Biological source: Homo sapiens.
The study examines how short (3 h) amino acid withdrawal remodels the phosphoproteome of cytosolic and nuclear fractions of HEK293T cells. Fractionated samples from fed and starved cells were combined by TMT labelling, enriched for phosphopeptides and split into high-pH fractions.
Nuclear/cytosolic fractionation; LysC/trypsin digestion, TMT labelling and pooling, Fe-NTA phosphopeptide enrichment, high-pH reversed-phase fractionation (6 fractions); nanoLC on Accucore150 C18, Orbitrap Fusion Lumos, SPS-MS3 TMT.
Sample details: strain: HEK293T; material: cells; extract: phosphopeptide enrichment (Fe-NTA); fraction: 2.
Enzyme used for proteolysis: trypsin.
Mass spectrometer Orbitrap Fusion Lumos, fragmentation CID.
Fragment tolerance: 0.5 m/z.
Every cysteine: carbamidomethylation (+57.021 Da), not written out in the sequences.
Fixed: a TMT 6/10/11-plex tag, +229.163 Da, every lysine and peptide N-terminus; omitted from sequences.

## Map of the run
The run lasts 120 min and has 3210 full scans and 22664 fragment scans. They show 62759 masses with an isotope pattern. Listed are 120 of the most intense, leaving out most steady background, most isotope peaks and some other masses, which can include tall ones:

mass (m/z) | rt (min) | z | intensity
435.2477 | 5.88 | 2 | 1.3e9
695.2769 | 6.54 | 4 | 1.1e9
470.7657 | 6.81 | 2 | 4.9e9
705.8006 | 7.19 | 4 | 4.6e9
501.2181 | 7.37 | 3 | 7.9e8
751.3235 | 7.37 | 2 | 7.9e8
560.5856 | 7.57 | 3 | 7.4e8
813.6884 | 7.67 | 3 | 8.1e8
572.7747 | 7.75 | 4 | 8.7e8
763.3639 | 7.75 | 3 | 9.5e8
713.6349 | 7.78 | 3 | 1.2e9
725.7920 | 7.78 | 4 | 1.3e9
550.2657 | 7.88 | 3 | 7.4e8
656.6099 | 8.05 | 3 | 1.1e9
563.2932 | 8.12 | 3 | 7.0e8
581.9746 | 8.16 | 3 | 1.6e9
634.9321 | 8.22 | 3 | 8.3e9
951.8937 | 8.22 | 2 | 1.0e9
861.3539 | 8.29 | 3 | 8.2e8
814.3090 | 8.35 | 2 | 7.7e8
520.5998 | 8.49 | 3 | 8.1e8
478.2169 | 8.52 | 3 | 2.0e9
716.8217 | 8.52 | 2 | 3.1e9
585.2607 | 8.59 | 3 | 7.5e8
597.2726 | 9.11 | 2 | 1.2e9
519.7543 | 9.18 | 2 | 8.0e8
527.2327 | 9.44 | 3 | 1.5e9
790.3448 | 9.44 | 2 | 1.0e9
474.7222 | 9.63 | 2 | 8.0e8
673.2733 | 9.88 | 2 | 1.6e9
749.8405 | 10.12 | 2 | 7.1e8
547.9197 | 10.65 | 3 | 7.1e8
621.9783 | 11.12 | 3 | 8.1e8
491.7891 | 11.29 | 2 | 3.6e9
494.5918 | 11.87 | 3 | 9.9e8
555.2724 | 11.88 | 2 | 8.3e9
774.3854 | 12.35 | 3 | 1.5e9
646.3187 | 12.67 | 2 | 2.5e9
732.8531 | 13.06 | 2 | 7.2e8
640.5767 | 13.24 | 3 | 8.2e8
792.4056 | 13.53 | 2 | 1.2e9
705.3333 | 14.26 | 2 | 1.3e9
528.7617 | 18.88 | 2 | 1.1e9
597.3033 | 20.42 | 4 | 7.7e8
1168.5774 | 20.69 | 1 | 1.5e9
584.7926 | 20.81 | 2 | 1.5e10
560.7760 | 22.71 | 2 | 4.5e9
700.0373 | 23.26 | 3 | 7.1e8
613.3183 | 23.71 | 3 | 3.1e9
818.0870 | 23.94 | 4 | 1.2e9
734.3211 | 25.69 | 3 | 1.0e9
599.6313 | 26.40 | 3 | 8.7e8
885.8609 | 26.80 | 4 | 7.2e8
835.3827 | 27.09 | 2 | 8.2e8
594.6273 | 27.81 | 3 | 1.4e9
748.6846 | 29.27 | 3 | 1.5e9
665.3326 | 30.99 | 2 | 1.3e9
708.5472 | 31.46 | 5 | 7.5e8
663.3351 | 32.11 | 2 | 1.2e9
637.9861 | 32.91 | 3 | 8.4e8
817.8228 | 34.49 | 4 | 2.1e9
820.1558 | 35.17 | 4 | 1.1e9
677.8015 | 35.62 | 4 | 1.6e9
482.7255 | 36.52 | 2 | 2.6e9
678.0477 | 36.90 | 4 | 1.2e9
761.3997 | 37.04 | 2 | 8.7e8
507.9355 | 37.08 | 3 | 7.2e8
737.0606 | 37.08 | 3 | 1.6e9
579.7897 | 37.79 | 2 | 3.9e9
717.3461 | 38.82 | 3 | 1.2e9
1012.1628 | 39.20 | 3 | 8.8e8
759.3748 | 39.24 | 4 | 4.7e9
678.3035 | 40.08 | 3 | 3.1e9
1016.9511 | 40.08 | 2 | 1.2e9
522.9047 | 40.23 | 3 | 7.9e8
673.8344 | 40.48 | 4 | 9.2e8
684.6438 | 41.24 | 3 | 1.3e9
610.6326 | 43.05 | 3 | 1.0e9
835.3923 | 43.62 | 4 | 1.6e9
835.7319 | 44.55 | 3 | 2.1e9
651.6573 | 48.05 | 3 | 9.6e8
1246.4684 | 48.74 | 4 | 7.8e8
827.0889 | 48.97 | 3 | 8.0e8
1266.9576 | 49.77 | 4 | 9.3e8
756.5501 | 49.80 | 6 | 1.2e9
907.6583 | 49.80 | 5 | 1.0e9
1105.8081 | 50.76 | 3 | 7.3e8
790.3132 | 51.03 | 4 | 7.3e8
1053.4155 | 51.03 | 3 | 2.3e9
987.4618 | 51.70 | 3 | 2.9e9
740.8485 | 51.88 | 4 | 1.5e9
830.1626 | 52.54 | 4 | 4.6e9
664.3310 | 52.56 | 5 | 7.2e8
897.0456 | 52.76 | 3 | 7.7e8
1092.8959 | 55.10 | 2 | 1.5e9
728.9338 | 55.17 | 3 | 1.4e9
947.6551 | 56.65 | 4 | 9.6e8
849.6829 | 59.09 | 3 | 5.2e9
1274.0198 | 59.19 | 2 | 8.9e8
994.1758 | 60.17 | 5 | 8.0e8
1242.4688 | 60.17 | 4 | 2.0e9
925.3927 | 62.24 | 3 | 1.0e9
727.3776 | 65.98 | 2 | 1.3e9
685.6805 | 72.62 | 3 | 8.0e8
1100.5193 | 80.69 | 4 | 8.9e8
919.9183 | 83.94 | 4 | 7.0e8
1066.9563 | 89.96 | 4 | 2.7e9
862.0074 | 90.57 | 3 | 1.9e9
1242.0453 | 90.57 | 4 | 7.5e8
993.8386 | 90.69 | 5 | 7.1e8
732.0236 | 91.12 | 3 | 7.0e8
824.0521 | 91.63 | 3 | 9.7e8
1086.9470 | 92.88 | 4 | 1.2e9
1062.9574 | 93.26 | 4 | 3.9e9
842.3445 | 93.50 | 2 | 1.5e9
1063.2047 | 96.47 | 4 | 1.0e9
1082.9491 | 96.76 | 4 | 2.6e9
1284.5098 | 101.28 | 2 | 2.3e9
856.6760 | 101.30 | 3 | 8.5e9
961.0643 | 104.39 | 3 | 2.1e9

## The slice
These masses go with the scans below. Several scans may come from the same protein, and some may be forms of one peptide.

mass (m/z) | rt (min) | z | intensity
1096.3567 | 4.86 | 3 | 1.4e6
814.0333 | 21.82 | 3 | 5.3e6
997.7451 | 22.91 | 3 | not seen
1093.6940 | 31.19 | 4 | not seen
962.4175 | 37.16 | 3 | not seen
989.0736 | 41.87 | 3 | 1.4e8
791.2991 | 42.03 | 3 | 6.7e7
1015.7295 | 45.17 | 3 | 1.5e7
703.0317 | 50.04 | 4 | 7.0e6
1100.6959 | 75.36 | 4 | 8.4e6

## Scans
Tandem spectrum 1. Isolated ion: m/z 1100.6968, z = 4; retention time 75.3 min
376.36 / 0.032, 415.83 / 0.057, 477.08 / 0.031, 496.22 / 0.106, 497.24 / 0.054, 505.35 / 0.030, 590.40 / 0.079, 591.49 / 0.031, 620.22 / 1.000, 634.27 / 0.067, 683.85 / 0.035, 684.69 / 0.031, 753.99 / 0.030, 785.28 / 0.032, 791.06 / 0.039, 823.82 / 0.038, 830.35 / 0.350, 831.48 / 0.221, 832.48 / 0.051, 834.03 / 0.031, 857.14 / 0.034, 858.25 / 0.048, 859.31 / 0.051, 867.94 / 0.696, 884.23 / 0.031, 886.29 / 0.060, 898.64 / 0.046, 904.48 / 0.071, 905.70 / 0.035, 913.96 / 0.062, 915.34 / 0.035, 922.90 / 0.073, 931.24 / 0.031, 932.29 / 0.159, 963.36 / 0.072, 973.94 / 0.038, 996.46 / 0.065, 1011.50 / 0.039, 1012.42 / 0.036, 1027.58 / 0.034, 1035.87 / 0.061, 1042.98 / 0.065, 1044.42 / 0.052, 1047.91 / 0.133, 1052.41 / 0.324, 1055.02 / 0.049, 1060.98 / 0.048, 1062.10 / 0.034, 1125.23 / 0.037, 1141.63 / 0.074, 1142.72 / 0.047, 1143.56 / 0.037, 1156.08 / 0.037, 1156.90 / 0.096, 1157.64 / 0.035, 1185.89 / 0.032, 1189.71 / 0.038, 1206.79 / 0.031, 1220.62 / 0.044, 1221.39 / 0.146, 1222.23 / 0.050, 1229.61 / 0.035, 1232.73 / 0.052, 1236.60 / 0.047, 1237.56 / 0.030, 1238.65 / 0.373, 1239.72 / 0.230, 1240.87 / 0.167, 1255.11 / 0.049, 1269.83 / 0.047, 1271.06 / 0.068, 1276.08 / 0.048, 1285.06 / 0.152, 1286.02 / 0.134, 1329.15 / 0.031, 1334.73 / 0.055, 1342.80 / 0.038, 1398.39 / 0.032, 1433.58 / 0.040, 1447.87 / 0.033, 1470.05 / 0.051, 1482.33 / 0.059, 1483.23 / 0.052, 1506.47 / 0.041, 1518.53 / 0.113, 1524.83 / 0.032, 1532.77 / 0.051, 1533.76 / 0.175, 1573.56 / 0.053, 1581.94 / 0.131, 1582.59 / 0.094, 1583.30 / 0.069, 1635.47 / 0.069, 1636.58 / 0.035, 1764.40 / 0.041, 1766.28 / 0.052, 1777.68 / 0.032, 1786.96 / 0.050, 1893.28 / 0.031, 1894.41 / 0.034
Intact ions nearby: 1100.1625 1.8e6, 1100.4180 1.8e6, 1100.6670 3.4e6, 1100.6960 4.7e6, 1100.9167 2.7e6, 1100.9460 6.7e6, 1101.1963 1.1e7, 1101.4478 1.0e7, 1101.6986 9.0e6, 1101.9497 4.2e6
Interpreted peaks:
376.36: y1 +K
505.35: y2 +E
634.27: y3 +E
830.35: y5 +PV
1141.63: y8 +PTL
1238.65: y9 +P
620.22: y9++
867.94: y14++
1125.23: y18++
1189.71: y19++ +E
1447.87: y23++
857.14: b5
1506.47: b10
1635.47: b11 +E
1764.40: b12 +E
1581.94: b24++
1221.39: b18-H3PO4++
1285.06: b19-H3PO4++
831.48: y5 13C
1142.72: y8 13C
1239.72: y9 13C
1636.58: b11 13C
Peptide call: SDS[Phospho]EES[Phospho]GS[Phospho]EEEEEEEEEEQPQAAQPPTLPVEEK, speculative, 35%; S[Phospho]DSEES[Phospho]GS[Phospho]EEEEEEEEEEQPQAAQPPTLPVEEK, speculative, 25%; S[Phospho]DS[Phospho]EESGS[Phospho]EEEEEEEEEEQPQAAQPPTLPVEEK, speculative, 15%; S[Phospho]DS[Phospho]EES[Phospho]GSEEEEEEEEEEQPQAAQPPTLPVEEK, speculative, 15%
The site of the modification is ambiguous.
From: SWI/SNF-related matrix-associated actin-dependent regulator of chromatin subfamily A member 4 (SMARCA4, P51532)

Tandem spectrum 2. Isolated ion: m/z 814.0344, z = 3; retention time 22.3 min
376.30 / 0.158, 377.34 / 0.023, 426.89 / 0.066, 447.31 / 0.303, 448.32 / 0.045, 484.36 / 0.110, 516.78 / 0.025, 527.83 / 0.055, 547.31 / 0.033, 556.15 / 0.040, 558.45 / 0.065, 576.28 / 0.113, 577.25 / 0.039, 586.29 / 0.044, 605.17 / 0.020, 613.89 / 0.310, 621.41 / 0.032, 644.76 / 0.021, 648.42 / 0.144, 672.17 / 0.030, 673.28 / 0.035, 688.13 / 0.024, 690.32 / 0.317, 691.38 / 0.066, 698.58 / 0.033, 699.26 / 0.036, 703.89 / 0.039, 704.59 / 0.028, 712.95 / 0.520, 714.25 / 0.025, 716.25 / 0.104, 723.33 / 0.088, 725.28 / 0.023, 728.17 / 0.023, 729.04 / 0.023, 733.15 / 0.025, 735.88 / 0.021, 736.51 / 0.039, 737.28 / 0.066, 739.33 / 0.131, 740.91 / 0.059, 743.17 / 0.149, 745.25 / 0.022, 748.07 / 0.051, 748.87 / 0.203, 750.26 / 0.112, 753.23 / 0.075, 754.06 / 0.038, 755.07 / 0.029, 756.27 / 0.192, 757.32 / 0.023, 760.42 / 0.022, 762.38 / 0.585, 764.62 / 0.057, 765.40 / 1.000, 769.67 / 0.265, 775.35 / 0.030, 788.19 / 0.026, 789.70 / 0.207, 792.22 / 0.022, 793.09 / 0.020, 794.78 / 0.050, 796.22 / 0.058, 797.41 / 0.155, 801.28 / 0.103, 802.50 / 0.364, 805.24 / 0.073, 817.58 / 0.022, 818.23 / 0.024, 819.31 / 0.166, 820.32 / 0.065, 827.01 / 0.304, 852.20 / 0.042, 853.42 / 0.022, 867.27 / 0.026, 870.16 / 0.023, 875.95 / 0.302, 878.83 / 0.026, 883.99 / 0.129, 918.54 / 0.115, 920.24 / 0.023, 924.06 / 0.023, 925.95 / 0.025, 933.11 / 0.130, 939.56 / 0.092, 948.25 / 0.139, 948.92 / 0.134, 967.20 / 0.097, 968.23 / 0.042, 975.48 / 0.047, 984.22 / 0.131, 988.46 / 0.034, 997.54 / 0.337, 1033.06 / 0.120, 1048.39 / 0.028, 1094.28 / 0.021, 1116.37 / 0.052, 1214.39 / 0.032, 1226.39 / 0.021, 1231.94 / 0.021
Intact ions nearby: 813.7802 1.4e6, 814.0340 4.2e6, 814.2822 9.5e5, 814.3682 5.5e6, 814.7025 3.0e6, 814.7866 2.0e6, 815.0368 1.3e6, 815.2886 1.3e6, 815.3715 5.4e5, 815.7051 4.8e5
Interpreted peaks:
376.30: y1 +K
447.31: y2 +A
576.28: y3 +E
690.32: y4 +N
819.31: y5 +E
918.54: y6 +V
586.29: b3 +VQE
723.33: b4 +H
967.20: b6 +ED
484.36: b6++
1226.39: b9 +SGD
613.89: b9++
875.95: b13++
933.11: b14++ +N
997.54: b15++ +E
1033.06: b16++ +A
648.42: b10-H3PO4++
712.95: b11-H3PO4++
827.01: b13-H3PO4++
883.99: b14-H3PO4++
948.25: b15-H3PO4++
377.34: y1 13C
448.32: y2 13C
577.25: y3 13C
691.38: y4 13C
820.32: y5 13C
968.23: b6 13C
Peptide call: VQEHEDSGDS[Phospho]EVENEAK, firm, 99%
From: U3 small nucleolar RNA-associated protein 18 homolog (UTP18, Q9Y5J1)

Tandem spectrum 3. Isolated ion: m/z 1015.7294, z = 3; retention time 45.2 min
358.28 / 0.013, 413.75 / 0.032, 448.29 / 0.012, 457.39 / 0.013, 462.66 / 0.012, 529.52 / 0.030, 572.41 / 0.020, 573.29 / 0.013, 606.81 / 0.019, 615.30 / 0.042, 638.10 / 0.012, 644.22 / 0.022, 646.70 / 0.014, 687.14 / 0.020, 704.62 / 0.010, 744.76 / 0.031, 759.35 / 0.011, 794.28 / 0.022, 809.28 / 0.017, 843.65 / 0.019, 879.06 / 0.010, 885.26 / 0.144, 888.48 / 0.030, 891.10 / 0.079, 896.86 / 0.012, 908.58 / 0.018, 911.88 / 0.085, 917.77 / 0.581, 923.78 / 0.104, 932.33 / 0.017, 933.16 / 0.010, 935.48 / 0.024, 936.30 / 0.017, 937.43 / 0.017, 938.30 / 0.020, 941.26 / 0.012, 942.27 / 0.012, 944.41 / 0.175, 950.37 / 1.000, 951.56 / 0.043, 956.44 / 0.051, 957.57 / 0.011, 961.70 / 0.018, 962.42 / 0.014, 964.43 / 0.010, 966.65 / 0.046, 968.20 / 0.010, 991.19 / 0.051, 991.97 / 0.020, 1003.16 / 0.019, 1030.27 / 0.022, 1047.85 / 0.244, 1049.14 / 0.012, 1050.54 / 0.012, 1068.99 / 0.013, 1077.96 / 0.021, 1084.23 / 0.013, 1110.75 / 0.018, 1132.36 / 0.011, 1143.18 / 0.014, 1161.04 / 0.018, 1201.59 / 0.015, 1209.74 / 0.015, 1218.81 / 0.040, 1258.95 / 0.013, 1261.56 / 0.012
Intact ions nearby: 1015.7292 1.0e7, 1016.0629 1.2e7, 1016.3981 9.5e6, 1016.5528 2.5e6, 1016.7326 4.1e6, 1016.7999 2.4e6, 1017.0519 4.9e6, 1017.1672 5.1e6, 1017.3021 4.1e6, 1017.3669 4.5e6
Interpreted peaks:
529.52: y4
644.22: y5 +D
888.48: y7 +ED
744.76: b7++
885.26: y14-H2O++
413.75: b3-H3PO4++
1030.27: b12-H3PO4++
Peptide call: RKT[Phospho]S[Phospho]S[Phospho]DDES[Phospho]EEDEDDLLQR, fair, 80%; something else, speculative, 20%
From: U3 small nucleolar RNA-associated protein 18 homolog (UTP18, Q9Y5J1), if the peptide is right

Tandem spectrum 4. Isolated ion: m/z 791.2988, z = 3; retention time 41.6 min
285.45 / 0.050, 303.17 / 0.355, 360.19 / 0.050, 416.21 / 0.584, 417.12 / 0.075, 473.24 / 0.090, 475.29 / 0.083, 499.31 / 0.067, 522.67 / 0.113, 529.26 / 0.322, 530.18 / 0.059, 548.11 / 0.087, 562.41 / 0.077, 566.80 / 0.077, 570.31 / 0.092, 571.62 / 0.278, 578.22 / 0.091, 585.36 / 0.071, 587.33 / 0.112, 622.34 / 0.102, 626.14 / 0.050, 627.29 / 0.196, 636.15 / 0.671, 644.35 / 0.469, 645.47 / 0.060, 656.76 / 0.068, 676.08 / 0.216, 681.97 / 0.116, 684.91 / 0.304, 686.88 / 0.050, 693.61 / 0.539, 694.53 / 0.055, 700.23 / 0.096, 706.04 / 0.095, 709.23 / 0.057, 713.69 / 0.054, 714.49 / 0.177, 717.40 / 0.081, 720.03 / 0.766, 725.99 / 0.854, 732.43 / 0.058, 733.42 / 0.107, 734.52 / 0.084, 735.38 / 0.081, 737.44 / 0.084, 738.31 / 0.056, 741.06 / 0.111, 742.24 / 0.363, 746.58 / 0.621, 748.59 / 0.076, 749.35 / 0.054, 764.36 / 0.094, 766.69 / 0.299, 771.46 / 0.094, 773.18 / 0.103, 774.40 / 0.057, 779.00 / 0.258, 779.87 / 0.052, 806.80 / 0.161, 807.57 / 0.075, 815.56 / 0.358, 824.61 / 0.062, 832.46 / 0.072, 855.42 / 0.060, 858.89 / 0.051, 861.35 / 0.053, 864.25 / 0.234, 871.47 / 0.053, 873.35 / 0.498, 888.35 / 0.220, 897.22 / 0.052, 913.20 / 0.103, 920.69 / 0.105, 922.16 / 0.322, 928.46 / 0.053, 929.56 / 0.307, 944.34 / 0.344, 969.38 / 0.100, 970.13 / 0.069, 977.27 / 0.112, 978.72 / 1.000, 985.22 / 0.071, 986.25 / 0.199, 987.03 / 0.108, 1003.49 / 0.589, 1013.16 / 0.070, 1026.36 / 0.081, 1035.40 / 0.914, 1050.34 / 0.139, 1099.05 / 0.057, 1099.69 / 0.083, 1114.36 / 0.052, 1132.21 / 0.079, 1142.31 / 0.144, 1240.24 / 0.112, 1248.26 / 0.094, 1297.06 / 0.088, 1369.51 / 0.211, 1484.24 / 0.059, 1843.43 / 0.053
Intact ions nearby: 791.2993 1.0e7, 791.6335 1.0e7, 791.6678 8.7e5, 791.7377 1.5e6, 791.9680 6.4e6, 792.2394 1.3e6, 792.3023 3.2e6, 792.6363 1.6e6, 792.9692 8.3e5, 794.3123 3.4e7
Interpreted peaks:
303.17: y2 +QR
416.21: y3 +L
529.26: y4 +L
644.35: y5 +D
888.35: y7 +ED
1003.49: y8 +D
566.80: y9++ +E
585.36: b3 +TS[Phospho]S
700.23: b4 +D
944.34: b6 +DE
1240.24: b8 +S[Phospho]E
1369.51: b9 +E
684.91: b9++
1843.43: b13
922.16: b13++
978.72: b14++ +L
1035.40: b15++ +L
1099.69: b16++ +Q
627.29: y5-NH3
871.47: y7-NH3
622.34: y10-H2O++
717.40: b5-H3PO4
1142.31: b8-H3PO4
571.62: b8-H3PO4++
636.15: b9-H3PO4++
693.61: b10-H3PO4++
873.35: b13-H3PO4++
913.20: b13-H2O++
986.25: b15-H3PO4++
1026.36: b15-H2O++
1050.34: b16-H3PO4++
417.12: y3 13C
530.18: y4 13C
645.47: y5 13C
Peptide call: TS[Phospho]SDDES[Phospho]EEDEDDLLQR, tentative, 50%; TSS[Phospho]DDES[Phospho]EEDEDDLLQR, speculative, 25%; T[Phospho]SSDDES[Phospho]EEDEDDLLQR, speculative, 20%
The site of the modification is ambiguous.
From: U3 small nucleolar RNA-associated protein 18 homolog (UTP18, Q9Y5J1)

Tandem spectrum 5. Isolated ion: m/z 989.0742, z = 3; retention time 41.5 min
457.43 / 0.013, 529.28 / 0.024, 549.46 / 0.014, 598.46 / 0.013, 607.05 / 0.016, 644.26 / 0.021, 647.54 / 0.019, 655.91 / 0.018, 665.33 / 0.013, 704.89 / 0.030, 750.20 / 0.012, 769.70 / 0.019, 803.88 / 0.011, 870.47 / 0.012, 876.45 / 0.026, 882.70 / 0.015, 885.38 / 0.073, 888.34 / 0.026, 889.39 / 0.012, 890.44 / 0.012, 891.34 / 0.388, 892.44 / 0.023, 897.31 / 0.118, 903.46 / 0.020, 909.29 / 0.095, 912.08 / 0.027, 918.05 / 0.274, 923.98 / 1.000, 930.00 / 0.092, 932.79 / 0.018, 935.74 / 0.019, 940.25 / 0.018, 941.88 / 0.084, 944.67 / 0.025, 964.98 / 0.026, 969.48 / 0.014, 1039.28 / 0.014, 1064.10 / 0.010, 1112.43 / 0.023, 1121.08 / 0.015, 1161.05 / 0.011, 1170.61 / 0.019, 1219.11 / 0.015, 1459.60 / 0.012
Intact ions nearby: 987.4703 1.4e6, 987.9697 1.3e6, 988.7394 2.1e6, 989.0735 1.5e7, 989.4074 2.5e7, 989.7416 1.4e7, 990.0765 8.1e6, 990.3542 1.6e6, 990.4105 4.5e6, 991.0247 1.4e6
Interpreted peaks: none made
Peptide call: unidentified

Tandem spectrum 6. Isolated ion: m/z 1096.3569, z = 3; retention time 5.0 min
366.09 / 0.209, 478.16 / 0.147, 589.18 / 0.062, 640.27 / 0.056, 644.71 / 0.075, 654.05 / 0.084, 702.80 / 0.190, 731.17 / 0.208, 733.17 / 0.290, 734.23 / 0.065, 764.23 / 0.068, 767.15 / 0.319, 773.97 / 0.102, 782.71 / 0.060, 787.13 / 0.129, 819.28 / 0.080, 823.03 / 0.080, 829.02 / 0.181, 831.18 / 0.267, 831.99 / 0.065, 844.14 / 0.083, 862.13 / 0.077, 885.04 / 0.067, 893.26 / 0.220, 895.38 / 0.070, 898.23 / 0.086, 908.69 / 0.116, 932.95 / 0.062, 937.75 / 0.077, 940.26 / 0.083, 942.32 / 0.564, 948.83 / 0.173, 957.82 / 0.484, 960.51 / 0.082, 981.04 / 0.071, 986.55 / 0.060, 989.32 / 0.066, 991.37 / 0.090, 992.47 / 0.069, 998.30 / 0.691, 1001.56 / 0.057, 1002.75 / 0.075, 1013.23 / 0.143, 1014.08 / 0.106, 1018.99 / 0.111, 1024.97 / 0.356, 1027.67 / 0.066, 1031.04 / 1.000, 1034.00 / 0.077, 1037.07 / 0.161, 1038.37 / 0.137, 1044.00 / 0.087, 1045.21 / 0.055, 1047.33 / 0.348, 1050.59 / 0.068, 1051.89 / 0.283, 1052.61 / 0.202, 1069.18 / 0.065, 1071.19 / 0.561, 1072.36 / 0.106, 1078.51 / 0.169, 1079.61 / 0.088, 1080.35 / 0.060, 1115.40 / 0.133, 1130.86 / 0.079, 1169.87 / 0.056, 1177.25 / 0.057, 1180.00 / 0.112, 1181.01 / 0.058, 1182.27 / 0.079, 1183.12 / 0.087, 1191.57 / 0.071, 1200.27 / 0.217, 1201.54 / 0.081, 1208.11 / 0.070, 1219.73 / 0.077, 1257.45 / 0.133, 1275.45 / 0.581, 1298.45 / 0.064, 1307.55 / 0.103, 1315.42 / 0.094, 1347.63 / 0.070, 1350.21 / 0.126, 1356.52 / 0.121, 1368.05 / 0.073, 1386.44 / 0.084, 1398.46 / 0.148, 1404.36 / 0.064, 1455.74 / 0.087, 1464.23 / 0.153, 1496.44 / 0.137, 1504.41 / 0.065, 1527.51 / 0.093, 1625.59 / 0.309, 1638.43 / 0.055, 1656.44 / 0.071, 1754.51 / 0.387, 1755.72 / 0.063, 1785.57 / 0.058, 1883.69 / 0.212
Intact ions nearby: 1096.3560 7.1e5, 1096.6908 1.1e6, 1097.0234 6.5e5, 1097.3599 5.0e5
Interpreted peaks:
478.16: y4
831.18: y7 +GS[Phospho]E
960.51: y8 +E
1275.45: y11 +GEE
1404.36: y12 +E
702.80: y12++
767.15: y13++ +E
1350.21: y22++
1071.19: b7
1200.27: b8 +E
1496.44: b10 +S[Phospho]E
1625.59: b11 +E
1754.51: b12 +E
1883.69: b13 +E
733.17: y7-H3PO4
991.37: y9-H3PO4
1177.25: y11-H3PO4
1386.44: y12-H2O
654.05: y12-H3PO4++
782.71: y14-H3PO4++
1527.51: b11-H3PO4
1656.44: b12-H3PO4
829.02: b12-H3PO4++
1785.57: b13-H3PO4
893.26: b13-H3PO4++
957.82: b14-H3PO4++
986.55: b15-H3PO4++
1115.40: b17-H3PO4++
1180.00: b18-H3PO4++
1356.52: b21-H3PO4++
1504.41: b23-H2O++
942.32: b6 or b13++
1398.46: b10-H3PO4 or y23-H2O++
734.23: y7-H3PO4 13C
992.47: y9-H3PO4 13C
1072.36: b7 13C
Peptide call: EDDS[Phospho]EGEES[Phospho]EEEEEGEEEGS[Phospho]ESESR, fair, 80%; EDDS[Phospho]EGEES[Phospho]EEEEEGEEEGSES[Phospho]ESR, speculative, 5%
The site of the modification is ambiguous.
From: SWI/SNF-related matrix-associated actin-dependent regulator of chromatin subfamily A member 4 (SMARCA4, P51532)

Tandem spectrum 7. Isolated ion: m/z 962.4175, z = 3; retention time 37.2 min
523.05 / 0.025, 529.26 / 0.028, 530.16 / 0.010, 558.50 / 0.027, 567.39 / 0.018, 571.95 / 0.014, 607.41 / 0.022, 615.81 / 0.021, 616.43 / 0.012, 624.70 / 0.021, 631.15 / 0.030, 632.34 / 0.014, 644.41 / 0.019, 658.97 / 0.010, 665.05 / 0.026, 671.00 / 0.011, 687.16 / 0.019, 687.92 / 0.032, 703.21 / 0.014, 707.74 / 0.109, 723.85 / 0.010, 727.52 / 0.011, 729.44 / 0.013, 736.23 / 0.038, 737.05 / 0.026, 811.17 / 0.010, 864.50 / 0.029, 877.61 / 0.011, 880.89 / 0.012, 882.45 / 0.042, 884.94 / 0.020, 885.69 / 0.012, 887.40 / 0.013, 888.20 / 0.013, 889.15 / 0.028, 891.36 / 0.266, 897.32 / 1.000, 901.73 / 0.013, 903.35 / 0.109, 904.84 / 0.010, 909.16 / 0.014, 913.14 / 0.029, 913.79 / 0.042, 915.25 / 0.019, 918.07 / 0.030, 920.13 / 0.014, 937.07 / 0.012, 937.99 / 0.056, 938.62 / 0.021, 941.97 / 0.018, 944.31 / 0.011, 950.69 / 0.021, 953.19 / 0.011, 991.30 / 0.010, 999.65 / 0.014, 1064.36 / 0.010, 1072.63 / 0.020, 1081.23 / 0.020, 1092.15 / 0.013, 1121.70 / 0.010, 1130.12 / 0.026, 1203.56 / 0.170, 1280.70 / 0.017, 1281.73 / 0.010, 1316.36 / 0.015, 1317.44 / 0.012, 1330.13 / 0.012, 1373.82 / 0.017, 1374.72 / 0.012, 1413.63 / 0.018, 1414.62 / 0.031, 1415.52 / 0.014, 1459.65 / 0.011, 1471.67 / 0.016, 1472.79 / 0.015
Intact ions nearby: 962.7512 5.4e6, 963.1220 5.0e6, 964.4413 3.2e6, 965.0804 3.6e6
Interpreted peaks:
529.26: y4
631.15: y10++
937.99: y15++
607.41: b6++
665.05: b7++ +D
889.15: y15-H3PO4++
913.79: b4-H3PO4
615.81: b7-H3PO4++
950.69: b12-H3PO4++
1130.12: b15-H3PO4++
530.16: y4 13C
Peptide call: RKTS[Phospho]SDDES[Phospho]EEDEDDLLQR, tentative, 60%; RKTSS[Phospho]DDES[Phospho]EEDEDDLLQR, speculative, 15%; RKT[Phospho]SSDDES[Phospho]EEDEDDLLQR, speculative, 10%
The site of the modification is ambiguous.
From: U3 small nucleolar RNA-associated protein 18 homolog (UTP18, Q9Y5J1)

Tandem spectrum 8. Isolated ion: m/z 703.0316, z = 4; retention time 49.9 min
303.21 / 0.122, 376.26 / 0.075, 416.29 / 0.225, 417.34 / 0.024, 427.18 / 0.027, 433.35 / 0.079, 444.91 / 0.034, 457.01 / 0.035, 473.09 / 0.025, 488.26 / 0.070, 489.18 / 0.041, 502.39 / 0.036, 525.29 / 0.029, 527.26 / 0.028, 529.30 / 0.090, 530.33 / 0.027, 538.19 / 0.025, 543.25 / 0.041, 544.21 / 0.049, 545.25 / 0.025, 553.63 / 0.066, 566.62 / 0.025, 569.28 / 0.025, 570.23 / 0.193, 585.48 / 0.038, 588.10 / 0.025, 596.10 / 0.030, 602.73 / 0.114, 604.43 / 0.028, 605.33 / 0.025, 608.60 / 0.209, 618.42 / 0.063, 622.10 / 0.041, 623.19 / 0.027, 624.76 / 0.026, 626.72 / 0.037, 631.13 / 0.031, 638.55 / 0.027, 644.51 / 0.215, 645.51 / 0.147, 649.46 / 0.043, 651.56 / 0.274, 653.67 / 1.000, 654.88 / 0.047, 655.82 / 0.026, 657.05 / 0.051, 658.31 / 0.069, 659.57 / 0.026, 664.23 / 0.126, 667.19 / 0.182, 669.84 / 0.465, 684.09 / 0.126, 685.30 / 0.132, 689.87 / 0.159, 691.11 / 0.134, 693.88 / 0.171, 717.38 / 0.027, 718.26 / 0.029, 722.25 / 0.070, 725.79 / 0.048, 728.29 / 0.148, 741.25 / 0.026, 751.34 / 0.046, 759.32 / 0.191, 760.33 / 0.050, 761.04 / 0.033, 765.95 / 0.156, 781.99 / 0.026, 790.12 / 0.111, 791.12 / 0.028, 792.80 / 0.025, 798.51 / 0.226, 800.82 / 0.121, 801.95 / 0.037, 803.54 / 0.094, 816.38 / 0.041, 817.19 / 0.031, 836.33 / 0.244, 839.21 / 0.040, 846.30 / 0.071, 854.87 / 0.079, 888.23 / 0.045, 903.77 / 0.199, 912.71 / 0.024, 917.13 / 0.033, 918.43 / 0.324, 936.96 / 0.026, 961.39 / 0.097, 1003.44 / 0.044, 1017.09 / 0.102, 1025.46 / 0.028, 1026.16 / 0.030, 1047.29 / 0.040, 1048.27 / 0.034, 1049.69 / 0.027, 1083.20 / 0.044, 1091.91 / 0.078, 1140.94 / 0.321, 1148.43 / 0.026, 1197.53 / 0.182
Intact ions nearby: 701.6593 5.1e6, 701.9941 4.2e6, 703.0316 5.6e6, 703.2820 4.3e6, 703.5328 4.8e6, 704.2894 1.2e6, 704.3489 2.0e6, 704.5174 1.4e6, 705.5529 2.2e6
Interpreted peaks:
303.21: y2 +QR
416.29: y3 +L
529.30: y4 +L
644.51: y5 +D
759.32: y6 +D
1003.44: y8 +DE
903.77: b10++
961.39: b11++ +D
1140.94: b14++ +EDD
1197.53: b15++ +L
854.87: b10-H3PO4++
1017.09: b12-H2O++
1091.91: b14-H3PO4++
1148.43: b15-H3PO4++
417.34: y3 13C
530.33: y4 13C
760.33: y6 13C
Peptide call: KTS[Phospho]S[Phospho]DDES[Phospho]EEDEDDLLQR, tentative, 50%; KT[Phospho]S[Phospho]SDDES[Phospho]EEDEDDLLQR, speculative, 20%; KT[Phospho]SS[Phospho]DDES[Phospho]EEDEDDLLQR, speculative, 20%
The site of the modification is ambiguous.
From: U3 small nucleolar RNA-associated protein 18 homolog (UTP18, Q9Y5J1)

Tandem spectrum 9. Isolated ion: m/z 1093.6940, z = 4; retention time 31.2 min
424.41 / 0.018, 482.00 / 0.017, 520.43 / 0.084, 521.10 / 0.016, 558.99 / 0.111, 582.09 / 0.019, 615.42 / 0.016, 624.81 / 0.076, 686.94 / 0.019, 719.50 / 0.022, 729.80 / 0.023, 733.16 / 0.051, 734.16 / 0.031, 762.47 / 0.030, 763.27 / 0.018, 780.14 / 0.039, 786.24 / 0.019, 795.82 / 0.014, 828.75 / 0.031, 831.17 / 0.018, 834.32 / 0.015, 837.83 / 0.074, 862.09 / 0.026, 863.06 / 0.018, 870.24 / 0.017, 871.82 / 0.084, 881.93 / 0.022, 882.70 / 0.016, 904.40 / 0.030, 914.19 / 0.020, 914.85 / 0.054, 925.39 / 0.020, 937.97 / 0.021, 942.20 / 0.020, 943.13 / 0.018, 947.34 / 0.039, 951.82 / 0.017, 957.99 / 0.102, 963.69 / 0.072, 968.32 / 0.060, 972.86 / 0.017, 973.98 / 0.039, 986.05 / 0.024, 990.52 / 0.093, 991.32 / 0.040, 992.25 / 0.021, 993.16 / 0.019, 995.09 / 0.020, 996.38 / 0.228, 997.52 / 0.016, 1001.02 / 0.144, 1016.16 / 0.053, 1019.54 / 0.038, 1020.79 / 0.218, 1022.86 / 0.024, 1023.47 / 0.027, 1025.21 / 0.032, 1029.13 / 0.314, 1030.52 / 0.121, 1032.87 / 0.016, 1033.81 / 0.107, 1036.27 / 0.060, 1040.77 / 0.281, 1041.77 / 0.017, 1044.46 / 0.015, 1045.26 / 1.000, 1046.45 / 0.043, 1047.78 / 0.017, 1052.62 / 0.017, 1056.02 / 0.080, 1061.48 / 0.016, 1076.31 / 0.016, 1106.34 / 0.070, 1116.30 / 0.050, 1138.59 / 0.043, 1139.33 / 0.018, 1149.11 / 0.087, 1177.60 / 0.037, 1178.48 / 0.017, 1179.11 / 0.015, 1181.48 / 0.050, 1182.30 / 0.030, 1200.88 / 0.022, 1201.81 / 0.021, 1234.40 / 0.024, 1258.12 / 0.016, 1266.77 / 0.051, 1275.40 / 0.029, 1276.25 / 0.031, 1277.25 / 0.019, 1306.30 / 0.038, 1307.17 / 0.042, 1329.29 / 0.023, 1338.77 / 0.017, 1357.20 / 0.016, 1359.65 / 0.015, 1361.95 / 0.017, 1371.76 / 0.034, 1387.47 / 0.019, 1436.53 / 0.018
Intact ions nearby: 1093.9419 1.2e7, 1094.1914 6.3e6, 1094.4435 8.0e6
Interpreted peaks: none made
Peptide call: not identified

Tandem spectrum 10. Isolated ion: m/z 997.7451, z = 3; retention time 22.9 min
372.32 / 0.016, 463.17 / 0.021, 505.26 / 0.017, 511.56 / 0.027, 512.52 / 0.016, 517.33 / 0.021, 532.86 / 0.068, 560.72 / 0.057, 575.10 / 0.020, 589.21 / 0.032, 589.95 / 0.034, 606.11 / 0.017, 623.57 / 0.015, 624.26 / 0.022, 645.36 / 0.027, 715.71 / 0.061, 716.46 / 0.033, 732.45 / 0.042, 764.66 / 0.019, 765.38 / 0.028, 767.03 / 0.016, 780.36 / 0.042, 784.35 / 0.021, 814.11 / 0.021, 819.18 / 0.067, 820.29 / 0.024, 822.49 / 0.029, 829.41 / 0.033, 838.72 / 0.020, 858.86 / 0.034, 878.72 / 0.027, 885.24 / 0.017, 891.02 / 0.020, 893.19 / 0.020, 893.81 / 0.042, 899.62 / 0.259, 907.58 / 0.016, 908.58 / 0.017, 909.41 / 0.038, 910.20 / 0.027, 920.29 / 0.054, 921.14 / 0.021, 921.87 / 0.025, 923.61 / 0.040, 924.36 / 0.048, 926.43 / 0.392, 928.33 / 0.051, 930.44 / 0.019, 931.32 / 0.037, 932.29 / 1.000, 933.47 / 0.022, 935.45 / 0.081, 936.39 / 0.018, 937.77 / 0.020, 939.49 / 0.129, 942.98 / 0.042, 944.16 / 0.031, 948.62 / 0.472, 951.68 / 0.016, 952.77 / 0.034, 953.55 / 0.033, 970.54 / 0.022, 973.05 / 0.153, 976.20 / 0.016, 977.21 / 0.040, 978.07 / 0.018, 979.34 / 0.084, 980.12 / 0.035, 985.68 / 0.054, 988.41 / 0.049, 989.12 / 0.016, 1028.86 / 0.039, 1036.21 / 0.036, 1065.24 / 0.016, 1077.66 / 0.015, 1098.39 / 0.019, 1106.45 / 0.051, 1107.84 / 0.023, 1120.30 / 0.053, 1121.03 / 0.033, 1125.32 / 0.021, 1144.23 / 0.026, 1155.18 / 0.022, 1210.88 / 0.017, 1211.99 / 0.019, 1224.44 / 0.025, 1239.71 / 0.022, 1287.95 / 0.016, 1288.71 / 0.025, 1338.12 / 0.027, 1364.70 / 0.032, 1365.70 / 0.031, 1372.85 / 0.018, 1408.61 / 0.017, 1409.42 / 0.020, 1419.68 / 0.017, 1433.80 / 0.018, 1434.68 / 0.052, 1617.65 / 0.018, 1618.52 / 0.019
Interpreted peaks:
939.49: y17++
1338.12: y24++
928.33: b6
780.36: b12++
935.45: b15++ +VPD
829.41: b14-H3PO4++
1239.71: b21-H3PO4++
517.33: a3
Peptide call: SDLES[Phospho]SDAQSDDVPDITSDECGSPR, speculative, 20%; SDLESS[Phospho]DAQSDDVPDITSDECGSPR, speculative, 15%; SDLESSDAQS[Phospho]DDVPDITSDECGSPR, speculative, 15%; SDLESSDAQSDDVPDITS[Phospho]DECGSPR, speculative, 10%; something else, tentative, 40%
The site of the modification is ambiguous.
From: E3 ubiquitin-protein ligase RNF19B (RNF19B, Q6ZMZ0), if the peptide is right

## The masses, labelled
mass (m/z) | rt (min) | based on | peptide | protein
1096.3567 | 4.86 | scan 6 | EDDS[Phospho]EGEES[Phospho]EEEEEGEEEGS[Phospho]ESESR (site uncertain) | SMARCA4
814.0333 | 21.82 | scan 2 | VQEHEDSGDS[Phospho]EVENEAK | UTP18
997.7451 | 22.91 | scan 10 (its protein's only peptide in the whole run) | SDLES[Phospho]SDAQSDDVPDITSDECGSPR (only a guess) | RNF19B, if the peptide is right (rests on one peptide)
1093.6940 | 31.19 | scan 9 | no label | -
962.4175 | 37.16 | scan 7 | RKTS[Phospho]SDDES[Phospho]EEDEDDLLQR (site uncertain) | UTP18
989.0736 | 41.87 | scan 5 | no label | -
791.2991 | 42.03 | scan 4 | TS[Phospho]SDDES[Phospho]EEDEDDLLQR (site uncertain) | UTP18
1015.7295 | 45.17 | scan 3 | RKT[Phospho]S[Phospho]S[Phospho]DDES[Phospho]EEDEDDLLQR (uncertain) | UTP18, if the peptide is right
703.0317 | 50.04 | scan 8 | KTS[Phospho]S[Phospho]DDES[Phospho]EEDEDDLLQR (site uncertain) | UTP18
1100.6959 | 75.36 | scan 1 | SDS[Phospho]EES[Phospho]GS[Phospho]EEEEEEEEEEQPQAAQPPTLPVEEK (site uncertain) | SMARCA4

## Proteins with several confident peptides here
- Scans 1 and 6: 2 peptides of SWI/SNF-related matrix-associated actin-dependent regulator of chromatin subfamily A member 4 (SMARCA4, P51532). These scans cover residues 655-687 and 1567-1591 of its 1647 residues.
- Scans 2, 4, 7 and 8: 4 peptides of U3 small nucleolar RNA-associated protein 18 homolog (UTP18, Q9Y5J1). These scans cover residues 115-131 and 202-220 of its 556 residues. Scan 3 may belong here too.